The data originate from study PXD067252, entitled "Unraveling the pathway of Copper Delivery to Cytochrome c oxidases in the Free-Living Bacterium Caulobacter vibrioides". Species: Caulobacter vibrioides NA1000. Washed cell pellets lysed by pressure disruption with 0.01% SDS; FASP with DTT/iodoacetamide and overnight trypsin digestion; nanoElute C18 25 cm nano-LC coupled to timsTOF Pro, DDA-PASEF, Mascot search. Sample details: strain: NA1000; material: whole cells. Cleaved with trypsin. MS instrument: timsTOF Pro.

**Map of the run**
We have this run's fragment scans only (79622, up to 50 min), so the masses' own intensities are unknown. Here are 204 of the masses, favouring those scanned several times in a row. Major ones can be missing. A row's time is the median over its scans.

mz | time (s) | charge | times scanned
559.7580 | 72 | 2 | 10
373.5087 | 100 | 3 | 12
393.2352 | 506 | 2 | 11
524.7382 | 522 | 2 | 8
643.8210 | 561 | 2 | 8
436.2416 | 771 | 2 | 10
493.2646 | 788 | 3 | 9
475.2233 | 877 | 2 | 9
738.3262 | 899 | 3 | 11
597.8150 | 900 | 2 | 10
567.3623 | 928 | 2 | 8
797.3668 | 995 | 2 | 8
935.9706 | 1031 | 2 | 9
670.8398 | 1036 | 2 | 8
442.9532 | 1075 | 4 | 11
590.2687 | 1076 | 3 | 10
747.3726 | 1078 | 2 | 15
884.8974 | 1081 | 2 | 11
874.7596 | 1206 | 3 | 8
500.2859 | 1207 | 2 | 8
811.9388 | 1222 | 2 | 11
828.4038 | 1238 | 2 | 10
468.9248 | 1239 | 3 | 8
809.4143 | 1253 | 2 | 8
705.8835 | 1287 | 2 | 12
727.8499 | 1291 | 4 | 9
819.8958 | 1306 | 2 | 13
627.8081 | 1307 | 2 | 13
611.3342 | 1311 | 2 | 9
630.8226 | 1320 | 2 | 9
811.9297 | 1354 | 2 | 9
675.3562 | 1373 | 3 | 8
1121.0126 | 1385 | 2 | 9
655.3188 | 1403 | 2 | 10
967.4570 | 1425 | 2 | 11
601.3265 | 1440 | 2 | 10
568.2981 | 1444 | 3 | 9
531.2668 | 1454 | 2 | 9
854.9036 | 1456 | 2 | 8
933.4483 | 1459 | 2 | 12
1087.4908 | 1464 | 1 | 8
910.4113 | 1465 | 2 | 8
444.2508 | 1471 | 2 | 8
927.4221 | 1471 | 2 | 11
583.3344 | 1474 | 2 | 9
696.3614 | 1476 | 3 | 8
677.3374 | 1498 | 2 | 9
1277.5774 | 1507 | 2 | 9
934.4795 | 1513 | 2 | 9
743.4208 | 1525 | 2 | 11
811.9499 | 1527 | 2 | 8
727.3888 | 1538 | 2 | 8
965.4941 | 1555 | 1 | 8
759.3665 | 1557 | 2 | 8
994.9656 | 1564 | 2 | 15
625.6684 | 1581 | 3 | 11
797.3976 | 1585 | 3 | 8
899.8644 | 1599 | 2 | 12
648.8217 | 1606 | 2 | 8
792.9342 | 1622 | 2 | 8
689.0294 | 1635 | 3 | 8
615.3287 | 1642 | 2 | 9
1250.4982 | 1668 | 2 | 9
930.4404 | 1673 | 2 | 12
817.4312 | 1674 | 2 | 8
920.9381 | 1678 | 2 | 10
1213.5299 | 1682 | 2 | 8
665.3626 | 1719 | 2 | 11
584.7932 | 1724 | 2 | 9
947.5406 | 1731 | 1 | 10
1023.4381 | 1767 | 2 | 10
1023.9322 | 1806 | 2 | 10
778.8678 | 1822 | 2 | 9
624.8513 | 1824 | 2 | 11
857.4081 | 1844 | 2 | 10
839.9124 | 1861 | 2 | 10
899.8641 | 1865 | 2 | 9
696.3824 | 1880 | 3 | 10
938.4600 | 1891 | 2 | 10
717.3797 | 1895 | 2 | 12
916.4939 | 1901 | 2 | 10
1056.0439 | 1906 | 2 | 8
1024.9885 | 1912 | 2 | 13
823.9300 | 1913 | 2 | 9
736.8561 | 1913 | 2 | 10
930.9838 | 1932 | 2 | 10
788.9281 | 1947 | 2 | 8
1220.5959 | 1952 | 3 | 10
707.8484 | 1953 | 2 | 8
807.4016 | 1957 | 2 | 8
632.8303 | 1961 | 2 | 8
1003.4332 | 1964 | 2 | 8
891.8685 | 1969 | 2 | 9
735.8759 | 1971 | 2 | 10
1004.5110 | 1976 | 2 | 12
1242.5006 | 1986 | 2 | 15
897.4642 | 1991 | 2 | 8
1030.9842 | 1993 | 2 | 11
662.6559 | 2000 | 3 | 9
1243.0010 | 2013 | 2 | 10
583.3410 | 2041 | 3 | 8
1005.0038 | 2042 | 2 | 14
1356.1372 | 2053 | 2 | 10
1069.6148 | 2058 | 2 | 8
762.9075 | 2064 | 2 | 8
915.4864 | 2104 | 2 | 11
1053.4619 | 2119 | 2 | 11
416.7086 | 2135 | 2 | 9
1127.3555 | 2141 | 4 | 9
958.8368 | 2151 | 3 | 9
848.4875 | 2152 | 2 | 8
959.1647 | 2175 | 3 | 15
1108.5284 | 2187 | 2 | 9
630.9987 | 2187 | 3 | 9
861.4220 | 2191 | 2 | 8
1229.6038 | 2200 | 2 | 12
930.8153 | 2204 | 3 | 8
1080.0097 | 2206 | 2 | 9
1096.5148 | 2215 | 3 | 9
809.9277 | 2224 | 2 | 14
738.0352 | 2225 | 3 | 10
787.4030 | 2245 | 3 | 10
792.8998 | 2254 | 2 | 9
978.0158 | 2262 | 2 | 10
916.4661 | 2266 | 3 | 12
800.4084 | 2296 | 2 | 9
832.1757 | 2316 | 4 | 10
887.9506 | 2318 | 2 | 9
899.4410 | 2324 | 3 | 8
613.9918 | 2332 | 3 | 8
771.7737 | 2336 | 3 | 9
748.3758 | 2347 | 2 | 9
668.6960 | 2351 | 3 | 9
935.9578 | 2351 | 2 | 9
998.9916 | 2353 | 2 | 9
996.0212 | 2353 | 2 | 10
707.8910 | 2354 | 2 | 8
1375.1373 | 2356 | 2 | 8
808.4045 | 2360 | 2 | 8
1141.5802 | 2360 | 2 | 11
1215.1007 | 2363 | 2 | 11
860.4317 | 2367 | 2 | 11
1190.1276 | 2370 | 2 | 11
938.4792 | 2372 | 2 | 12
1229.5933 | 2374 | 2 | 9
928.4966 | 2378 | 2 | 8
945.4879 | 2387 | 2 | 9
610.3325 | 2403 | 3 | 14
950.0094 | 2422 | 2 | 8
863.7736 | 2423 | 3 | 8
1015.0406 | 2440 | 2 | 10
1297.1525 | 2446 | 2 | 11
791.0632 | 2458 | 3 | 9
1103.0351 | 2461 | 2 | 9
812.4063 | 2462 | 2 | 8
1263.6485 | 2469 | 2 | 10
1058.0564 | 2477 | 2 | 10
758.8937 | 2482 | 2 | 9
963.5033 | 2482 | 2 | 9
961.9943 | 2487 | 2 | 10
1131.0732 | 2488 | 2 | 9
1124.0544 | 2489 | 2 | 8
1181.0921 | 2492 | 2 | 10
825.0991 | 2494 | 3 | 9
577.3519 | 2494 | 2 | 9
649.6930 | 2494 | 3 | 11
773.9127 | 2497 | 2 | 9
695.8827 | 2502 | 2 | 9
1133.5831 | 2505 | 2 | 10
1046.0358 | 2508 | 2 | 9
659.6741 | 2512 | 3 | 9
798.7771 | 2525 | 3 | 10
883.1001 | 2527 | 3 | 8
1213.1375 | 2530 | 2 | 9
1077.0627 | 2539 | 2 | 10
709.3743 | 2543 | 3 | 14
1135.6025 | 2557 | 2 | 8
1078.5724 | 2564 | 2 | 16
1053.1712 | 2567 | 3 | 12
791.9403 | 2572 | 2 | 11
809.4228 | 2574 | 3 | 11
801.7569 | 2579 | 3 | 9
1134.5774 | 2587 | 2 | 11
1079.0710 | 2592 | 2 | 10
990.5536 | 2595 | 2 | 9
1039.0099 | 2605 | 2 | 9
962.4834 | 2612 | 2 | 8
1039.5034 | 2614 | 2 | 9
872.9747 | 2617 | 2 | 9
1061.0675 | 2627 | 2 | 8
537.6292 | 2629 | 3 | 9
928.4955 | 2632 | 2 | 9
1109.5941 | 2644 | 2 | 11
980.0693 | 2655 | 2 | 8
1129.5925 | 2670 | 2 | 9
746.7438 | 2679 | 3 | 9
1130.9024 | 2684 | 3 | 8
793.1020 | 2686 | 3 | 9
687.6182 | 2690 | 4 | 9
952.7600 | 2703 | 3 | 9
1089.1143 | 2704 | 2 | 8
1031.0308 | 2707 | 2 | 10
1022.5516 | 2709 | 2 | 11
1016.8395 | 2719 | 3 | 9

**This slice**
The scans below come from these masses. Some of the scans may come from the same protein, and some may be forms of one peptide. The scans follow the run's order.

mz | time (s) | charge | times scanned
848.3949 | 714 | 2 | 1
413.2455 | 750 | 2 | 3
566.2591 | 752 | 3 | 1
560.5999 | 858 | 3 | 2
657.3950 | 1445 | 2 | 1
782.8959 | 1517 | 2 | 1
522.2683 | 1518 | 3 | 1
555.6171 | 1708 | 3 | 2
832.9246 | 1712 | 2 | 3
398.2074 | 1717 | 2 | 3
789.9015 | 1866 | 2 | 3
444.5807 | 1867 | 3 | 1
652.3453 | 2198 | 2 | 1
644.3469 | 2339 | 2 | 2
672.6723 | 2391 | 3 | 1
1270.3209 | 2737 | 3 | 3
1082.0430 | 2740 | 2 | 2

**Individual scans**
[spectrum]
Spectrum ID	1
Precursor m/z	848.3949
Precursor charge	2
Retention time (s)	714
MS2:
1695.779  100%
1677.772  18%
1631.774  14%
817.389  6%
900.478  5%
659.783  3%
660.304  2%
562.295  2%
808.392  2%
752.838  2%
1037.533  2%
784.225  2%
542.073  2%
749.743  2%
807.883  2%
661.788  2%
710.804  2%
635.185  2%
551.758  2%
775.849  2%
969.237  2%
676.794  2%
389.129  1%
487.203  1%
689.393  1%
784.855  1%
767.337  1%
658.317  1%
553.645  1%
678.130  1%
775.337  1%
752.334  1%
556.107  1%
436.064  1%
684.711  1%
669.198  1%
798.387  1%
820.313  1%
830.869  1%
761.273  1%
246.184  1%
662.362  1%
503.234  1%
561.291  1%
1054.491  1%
Best hit: EGPNGGM[+15.9949]HPNKADEVK, good, 90%
Assigned peaks: y2 246.184, y5 561.291, y6 689.393, b15 2+ 775.337, y8 900.478, y9 1037.533, parent 1695.779

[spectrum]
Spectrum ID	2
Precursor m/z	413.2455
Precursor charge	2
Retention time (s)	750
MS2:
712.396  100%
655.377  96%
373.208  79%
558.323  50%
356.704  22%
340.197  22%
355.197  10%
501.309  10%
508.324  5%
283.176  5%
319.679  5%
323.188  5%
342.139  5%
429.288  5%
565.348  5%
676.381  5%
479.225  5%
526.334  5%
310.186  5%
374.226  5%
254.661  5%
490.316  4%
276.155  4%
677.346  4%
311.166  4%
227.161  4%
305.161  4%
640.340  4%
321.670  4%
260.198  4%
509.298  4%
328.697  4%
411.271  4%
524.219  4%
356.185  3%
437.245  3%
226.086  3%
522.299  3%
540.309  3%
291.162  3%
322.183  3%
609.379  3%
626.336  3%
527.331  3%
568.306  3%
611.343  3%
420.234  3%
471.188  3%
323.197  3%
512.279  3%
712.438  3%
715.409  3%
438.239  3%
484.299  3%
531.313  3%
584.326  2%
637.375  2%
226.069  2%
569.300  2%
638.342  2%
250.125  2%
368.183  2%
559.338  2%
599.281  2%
Best hit: IGPGKPKE, firm, 99%
Assigned peaks: y2 276.155, int. PGK 283.176, y6-NH3 2+ 319.679, int. GPGK 340.197, y3-H2O 355.197, y3-NH3 356.185, y7 2+ 356.704, y3 373.208, int. GKPK 411.271, y4 501.309, int. PGKPK 508.324, y5-H2O 540.309, y5 558.323, y6-H2O 637.375, y6-NH3 638.342, y6 655.377, y7 712.396

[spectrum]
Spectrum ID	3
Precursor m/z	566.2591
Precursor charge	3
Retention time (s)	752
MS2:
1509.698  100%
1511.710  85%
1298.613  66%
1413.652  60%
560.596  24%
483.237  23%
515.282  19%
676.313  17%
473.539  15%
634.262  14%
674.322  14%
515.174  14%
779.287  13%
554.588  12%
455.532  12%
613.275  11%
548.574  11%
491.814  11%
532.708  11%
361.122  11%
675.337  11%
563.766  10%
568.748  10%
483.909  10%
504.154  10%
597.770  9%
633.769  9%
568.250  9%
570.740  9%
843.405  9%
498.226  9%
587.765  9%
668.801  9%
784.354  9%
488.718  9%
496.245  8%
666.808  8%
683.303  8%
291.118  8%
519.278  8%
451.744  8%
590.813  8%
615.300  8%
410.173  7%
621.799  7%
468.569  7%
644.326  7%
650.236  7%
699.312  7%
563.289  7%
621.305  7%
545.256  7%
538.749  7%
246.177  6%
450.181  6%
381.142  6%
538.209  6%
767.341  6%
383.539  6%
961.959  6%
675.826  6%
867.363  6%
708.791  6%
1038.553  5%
Best hit: EGPN[+0.9840]GGM[+15.9949]HPNKADEVK, tentative, 40% or something else, tentative, 60%
Assigned peaks: y2 246.177, b4-H2O 381.142, y9 2+ 519.278, parent-NH3 3+ 560.596, b11 2+ 568.748, y11 2+ 621.305, b8-H2O 779.287, y15 2+ 784.354, y12 1298.613, y13 1413.652

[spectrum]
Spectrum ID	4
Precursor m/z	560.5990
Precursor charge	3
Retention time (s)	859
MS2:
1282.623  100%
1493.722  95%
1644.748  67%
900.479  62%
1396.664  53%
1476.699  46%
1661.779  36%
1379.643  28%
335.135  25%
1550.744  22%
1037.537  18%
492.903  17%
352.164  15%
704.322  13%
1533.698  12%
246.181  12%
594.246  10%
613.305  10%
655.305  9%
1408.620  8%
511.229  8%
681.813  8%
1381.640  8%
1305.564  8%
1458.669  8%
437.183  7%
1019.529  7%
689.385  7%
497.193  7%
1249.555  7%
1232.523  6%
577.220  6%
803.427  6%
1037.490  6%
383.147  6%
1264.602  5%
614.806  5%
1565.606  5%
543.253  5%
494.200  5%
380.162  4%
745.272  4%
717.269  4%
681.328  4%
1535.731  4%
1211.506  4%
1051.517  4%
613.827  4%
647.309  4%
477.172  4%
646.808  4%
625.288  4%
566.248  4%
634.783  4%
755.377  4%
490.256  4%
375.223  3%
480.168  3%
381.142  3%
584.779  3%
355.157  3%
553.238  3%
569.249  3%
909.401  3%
Against scan 1, the neutral mass is about 16.00 Da lighter. Shared peaks include that scan's y2, y6, y8 and y9.
Best hit: EGPNGGMHPNKADEVK, firm, 99%
Assigned peaks: y2 246.181, y3 375.223, b4-H2O 380.162, b4-NH3 381.142, int. GGMH 383.147, b5-H2O 437.183, y4 490.256, b6-H2O 494.200, int. PNGGMH 594.246, y11 2+ 613.305, int. PNKADE 655.305, y6 689.385, y7 803.427, y8 900.479, y9-H2O 1019.529, y9 1037.537, y12-H2O 1264.602, y12 1282.623, b13 1305.564, y13-NH3 1379.643, y13 1396.664, y14-NH3 1476.699, y14 1493.722, y15 1550.744

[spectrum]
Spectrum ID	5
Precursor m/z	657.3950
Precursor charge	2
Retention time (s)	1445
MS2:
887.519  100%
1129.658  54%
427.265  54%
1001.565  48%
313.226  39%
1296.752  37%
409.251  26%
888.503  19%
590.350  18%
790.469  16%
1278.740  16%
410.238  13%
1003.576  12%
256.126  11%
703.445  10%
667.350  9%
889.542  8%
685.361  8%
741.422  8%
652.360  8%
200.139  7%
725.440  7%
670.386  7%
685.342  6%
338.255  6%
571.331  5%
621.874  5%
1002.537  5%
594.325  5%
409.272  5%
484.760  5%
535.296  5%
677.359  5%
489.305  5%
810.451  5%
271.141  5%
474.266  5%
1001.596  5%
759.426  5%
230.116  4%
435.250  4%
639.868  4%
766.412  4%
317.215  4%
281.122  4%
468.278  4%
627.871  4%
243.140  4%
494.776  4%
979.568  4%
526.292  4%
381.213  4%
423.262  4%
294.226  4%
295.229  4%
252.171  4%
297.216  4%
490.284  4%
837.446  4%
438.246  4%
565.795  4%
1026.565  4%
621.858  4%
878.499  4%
Best hit: ALKNPSLTATVAK, firm, 99%
Assigned peaks: y2-H2O 200.139, b3 313.226, y3 317.215, b4-H2O 409.251, b4-NH3 410.238, b4 427.265, y5 489.305, b10-H2O 2+ 490.284, y6 590.350, b6-NH3 594.325, y12 2+ 621.874, y7 703.445, y8 790.469, b9-H2O 878.499, y9 887.519, b10-H2O 979.568, y10 1001.565, y11 1129.658

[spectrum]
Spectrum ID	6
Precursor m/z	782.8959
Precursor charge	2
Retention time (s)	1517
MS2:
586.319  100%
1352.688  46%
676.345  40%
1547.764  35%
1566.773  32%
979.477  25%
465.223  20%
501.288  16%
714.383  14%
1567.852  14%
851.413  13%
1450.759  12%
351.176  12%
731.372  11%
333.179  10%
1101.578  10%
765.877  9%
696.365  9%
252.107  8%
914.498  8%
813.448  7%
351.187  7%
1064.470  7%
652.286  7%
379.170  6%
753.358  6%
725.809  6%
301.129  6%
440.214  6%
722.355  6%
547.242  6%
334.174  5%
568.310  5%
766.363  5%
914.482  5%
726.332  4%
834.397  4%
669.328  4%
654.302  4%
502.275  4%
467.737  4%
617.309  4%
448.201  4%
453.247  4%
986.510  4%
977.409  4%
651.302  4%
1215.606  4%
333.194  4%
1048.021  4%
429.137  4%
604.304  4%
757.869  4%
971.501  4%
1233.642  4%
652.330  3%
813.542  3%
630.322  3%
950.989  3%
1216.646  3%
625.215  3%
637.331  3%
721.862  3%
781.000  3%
Best hit: NVHNWTVQPGVADK, firm, 99%
Assigned peaks: int. NW 301.129, y3 333.179, b3 351.176, int. PGVAD 440.214, b4-NH3 448.201, b4 465.223, y6-H2O 568.310, y6 586.319, b5 651.302, b12 2+ 652.330, y12 2+ 676.345, y7-H2O 696.365, y7 714.383, y8 813.448, b7-NH3 834.397, b7 851.413, y9 914.498, b8 979.477, b11-NH3 1215.606, y13 1450.759

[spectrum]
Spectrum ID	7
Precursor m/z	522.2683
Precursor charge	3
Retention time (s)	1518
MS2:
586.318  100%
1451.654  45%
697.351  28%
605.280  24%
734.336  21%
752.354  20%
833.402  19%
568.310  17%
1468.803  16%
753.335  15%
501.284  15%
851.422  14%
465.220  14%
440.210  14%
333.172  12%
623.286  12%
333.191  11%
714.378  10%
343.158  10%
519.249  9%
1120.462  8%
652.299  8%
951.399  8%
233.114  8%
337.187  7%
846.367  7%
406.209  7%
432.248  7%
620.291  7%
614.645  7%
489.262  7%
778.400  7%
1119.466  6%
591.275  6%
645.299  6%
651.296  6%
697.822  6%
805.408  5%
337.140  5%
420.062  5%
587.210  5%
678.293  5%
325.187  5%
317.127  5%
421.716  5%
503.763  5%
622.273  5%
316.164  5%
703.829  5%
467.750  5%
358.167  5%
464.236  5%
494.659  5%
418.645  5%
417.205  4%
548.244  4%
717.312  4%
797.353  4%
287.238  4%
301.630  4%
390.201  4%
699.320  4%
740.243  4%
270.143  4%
The same neutral mass as scan 6, in a different charge state and at about the same time. Recurring here: scan 6's b4, b5, b7, y3, y6 and y7.
Best hit: NVHNWTVQPGVADK, firm, 99%
Assigned peaks: b4 2+ 233.114, int. VQP 325.187, y3 333.172, b7-H2O 2+ 417.205, y4 432.248, b4 465.220, y5 489.262, y6-H2O 568.310, y6 586.318, b5 651.296, y7-NH3 697.351, y7 714.378, b6-H2O 734.336, b6 752.354, b7-H2O 833.402, b7 851.422

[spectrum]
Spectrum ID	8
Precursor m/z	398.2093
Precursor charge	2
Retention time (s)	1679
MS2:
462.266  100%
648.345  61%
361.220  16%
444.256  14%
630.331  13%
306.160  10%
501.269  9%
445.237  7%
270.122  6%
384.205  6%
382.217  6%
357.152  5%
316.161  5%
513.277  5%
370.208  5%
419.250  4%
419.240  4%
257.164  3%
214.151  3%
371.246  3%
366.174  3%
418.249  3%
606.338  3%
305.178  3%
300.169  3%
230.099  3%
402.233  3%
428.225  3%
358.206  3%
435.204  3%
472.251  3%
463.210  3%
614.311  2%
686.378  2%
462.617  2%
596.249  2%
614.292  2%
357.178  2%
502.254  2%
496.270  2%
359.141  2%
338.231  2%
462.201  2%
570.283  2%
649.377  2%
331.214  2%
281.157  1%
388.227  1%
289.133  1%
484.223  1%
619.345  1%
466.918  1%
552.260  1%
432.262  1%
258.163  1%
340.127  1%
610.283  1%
Best hit: not identified

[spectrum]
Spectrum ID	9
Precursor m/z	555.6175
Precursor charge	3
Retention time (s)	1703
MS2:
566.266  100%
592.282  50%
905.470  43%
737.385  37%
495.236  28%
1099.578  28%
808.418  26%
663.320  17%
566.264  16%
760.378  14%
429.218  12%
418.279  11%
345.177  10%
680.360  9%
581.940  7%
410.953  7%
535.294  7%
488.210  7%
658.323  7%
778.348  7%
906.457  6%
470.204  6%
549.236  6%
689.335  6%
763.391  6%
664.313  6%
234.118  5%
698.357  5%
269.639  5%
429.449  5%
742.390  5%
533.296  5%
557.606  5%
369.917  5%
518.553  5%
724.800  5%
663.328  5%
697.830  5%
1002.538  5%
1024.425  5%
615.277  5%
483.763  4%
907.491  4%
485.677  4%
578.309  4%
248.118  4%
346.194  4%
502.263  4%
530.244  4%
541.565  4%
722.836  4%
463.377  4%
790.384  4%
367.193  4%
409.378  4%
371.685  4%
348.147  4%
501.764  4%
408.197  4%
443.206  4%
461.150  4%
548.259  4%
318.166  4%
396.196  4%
Best hit: AASHQAPPPAGFDLTGK, firm, 99%
Assigned peaks: b5 2+ 248.118, b8-H2O 2+ 371.685, y8-NH3 2+ 396.196, b9 2+ 429.218, int. PAGFD 488.210, b5 495.236, y10 2+ 501.764, y10 2+ M+1 502.263, y5 533.296, b6-H2O 548.259, b6-NH3 549.236, b6 566.266, b13-H2O 2+ 615.277, b7 663.320, y6-NH3 663.328, y6 680.360, b15-NH3 2+ 722.836, y7 737.385, b8 760.378, y8 808.418, y9 905.470, y10 1002.538, y11 1099.578

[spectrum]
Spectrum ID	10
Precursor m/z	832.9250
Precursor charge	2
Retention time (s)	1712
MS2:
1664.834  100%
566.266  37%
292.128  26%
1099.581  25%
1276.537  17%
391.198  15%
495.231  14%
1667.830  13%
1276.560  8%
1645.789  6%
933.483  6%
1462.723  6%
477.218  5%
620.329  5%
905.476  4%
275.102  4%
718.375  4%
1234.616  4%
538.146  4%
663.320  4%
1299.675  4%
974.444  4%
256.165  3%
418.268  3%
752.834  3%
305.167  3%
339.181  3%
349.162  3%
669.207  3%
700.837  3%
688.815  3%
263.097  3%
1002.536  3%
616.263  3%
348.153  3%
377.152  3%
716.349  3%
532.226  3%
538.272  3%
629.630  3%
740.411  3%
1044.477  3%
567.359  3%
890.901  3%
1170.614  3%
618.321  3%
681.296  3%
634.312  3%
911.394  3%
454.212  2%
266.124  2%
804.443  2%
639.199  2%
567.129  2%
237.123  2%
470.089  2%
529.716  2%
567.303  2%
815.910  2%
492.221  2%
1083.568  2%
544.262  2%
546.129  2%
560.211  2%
The same neutral mass as scan 9, in a different charge state and at about the same time. Recurring here: that scan's b5, b6, b7, y9, y10 and y11.
Best hit: AASHQAPPPAGFDLTGK, good, 90%
Assigned peaks: b4-H2O 349.162, y4 418.268, b5-H2O 477.218, b5 495.231, a6 538.272, b6 566.266, b7 663.320, y14 2+ 718.375, y9 905.476, y10 1002.536, y11 1099.581, y12 1170.614, parent 1664.834

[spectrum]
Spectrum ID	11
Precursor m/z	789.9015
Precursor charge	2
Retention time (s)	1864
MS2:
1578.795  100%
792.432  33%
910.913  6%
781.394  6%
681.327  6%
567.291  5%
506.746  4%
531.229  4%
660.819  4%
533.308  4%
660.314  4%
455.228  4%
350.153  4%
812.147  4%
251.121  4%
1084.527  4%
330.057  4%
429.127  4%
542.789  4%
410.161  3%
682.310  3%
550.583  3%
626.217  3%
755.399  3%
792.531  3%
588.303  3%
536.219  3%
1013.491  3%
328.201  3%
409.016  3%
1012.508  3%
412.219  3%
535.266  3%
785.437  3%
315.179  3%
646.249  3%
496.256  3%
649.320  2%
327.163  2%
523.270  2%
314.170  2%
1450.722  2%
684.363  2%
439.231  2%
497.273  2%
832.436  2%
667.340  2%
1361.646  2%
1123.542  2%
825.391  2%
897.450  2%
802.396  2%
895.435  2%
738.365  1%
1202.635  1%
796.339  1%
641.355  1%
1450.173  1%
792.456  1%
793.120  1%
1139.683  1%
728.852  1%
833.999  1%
Best hit: KAQENLAAADAFMAK, good, 90%
Assigned peaks: b3 328.201, b4-H2O 439.231, y4 496.256, y5 567.291, b6-NH3 667.340, b13 2+ 681.327, y6 682.310, b6 684.363, b7-NH3 738.365, b7 755.399, parent-NH3 2+ 781.394, y9 895.435, b10 1012.508, b13 1361.646, y14 1450.722, parent 1578.795

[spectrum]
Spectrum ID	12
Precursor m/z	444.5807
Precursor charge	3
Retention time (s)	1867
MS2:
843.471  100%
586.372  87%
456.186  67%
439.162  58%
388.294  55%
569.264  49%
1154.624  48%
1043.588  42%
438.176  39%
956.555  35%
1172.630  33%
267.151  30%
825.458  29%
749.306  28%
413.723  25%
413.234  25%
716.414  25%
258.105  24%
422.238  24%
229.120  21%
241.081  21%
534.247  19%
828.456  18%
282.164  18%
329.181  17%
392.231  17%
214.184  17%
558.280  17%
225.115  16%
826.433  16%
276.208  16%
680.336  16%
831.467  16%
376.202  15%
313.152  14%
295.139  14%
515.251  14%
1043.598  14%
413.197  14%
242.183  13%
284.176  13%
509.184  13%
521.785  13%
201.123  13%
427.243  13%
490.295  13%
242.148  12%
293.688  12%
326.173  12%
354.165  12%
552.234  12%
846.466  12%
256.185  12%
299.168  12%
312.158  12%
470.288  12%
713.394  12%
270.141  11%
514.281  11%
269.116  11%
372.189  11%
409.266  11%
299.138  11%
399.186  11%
Best hit: no peptide assigned

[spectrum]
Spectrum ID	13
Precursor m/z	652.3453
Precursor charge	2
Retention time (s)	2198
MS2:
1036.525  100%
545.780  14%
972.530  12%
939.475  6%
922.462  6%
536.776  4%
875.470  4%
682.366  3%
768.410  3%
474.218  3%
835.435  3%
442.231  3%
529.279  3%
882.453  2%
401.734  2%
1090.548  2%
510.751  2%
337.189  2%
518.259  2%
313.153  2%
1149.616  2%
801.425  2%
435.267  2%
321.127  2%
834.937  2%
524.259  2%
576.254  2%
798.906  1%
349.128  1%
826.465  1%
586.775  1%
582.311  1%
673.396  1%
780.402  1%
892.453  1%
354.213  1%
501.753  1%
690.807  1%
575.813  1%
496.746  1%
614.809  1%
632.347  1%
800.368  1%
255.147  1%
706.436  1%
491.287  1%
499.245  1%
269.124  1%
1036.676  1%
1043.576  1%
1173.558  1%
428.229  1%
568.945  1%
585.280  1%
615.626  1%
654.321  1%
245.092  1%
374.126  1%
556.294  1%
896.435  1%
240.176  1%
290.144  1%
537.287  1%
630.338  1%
Best hit: GPIPGNSVM[+15.9949]IFR, firm, 99%
Assigned peaks: int. PGN 269.124, y3 435.267, y4 582.311, y6 768.410, y7 882.453, y8-NH3 922.462, y8 939.475, y9-CH4SO 972.530, y9 1036.525, y10 1149.616

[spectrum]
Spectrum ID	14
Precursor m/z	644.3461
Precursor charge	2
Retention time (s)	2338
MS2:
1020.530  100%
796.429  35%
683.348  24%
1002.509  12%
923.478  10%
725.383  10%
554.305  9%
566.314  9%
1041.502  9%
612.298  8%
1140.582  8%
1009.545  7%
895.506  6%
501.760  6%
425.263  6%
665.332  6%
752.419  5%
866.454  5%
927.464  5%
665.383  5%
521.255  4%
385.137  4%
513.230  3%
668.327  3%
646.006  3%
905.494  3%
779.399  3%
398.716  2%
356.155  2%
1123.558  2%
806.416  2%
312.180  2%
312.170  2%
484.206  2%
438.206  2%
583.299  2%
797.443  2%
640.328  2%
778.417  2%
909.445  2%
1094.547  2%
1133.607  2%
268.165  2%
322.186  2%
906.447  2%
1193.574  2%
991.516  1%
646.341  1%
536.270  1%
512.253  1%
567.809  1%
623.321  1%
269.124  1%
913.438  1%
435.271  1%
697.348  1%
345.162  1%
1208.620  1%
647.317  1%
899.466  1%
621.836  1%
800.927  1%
Relative to scan 13, this peptide measures about 16.00 Da lighter. Shared peaks include scan 13's y3. Moved by the same mass: that scan's y4 to 566.314, y6 to 752.419, y7 to 866.454, y8 to 923.478, y9 to 1020.530.
Best hit: GPIPGNSVMIFR, firm, 99%
Assigned peaks: b3 268.165, int. PGN 269.124, y2 322.186, int. PGNS 356.155, y3 435.271, y9-H2O 2+ 501.760, y4 566.314, b7 623.321, y5 665.383, y6 752.419, y7 866.454, y8-NH3 906.447, y8 923.478, y9-H2O 1002.509, y9 1020.530, y10 1133.607

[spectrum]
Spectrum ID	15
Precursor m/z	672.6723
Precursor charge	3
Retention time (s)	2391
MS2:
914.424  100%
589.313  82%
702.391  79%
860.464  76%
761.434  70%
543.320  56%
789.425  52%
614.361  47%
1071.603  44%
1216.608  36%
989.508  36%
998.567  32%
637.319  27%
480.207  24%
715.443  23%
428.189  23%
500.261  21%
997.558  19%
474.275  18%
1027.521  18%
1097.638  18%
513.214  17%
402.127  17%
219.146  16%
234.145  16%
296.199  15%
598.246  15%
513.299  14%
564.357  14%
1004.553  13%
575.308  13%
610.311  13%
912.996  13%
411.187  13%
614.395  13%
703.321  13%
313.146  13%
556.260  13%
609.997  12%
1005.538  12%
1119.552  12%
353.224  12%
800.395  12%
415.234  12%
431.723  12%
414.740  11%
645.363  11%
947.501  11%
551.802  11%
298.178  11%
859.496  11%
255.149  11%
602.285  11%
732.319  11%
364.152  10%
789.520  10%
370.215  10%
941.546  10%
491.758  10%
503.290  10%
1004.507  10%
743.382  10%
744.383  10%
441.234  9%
Best hit: unassigned

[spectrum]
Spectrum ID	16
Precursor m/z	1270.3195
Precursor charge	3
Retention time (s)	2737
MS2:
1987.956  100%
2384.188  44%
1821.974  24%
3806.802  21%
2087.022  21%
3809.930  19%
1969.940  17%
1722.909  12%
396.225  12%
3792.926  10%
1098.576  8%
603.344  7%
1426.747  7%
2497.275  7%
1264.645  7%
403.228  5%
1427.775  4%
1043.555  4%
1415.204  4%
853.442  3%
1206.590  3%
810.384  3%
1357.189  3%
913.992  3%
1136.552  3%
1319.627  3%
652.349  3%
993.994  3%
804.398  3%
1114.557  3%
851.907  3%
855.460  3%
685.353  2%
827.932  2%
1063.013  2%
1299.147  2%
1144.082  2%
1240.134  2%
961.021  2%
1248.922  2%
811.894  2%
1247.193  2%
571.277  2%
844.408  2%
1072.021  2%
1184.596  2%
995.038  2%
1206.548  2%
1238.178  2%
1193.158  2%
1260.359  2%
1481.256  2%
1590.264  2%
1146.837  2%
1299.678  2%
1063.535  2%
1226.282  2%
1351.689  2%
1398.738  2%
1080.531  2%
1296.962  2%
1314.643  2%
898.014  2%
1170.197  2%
Best hit: no reliable match
Part of the spectrum fits: ASGVVNTENLLNTLPQAVPGITSNVNNGSNGTATVDLR, 3+, precursor 1269.99. Ions: y3 403.228, y5 603.344, b11 1098.576, b14 1426.747, b17 1722.909, b18 1821.974

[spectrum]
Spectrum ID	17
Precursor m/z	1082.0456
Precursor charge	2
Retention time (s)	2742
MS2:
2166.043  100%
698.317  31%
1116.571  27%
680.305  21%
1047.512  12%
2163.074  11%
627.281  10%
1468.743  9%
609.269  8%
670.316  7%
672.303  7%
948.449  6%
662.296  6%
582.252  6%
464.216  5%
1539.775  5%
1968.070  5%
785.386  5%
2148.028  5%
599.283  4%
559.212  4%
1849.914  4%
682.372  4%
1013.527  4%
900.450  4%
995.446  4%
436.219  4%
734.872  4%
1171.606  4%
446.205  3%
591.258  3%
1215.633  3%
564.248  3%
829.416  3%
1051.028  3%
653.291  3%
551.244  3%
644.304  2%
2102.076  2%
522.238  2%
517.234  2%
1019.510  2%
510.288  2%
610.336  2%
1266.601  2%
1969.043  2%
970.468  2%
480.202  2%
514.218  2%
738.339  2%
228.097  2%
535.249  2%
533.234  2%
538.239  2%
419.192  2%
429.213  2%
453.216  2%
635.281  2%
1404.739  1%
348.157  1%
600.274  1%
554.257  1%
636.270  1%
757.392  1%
Best hit: AGDEWILYVPPALGYGAQDK, good, 90%
Assigned peaks: b5 559.212, a6 644.304, b6 672.303, y7 738.339, b7 785.386, b8 948.449, y10 1019.510, b9 1047.512, y11 1116.571, y12 1215.633, parent 2163.074

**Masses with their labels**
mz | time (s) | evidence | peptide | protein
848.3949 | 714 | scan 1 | EGPNGGM[+15.9949]HPNKADEVK | Peptidyl-prolyl cis-trans isomerase (Q9A2C9)
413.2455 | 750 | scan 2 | IGPGKPKE | Peptidyl-prolyl cis-trans isomerase (Q9A2C9)
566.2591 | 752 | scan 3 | EGPN[+0.9840]GGM[+15.9949]HPNKADEVK (only a guess) | Peptidyl-prolyl cis-trans isomerase (Q9A2C9), if the peptide is right
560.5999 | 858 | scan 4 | EGPNGGMHPNKADEVK | Peptidyl-prolyl cis-trans isomerase (Q9A2C9)
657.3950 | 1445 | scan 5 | ALKNPSLTATVAK | Uncharacterized protein (A0A0H3CFL5)
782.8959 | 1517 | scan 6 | NVHNWTVQPGVADK | Methyltransferase (A0A0H3CA74)
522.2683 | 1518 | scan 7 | NVHNWTVQPGVADK | Methyltransferase (A0A0H3CA74)
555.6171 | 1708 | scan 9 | AASHQAPPPAGFDLTGK | Uncharacterized protein (A0A0H3CFL5)
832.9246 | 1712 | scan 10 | AASHQAPPPAGFDLTGK | Uncharacterized protein (A0A0H3CFL5)
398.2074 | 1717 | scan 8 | unknown | -
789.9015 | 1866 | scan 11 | KAQENLAAADAFMAK | Peptidyl-prolyl cis-trans isomerase (Q9A2C9)
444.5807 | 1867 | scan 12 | unknown | -
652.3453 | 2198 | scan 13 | GPIPGNSVM[+15.9949]IFR | Peptidyl-prolyl cis-trans isomerase (Q9A2C9)
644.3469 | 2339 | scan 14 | GPIPGNSVMIFR | Peptidyl-prolyl cis-trans isomerase (Q9A2C9)
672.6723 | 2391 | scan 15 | unknown | -
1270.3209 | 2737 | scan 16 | unknown | -
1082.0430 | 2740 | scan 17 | AGDEWILYVPPALGYGAQDK | Peptidyl-prolyl cis-trans isomerase (Q9A2C9)

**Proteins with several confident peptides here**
- Scans 1, 2, 4, 11, 13, 14 and 17: 5 peptides of Peptidyl-prolyl cis-trans isomerase (CC_3636, Q9A2C9). These scans cover residues 37-51, 72-87, 130-161 and 170-177 of its 177 residues. Scan 3 may belong here too.
- Scans 5, 9 and 10: 2 peptides of Uncharacterized protein (CCNA_03673, A0A0H3CFL5). These scans cover residues 72-88 and 111-123 of its 133 residues.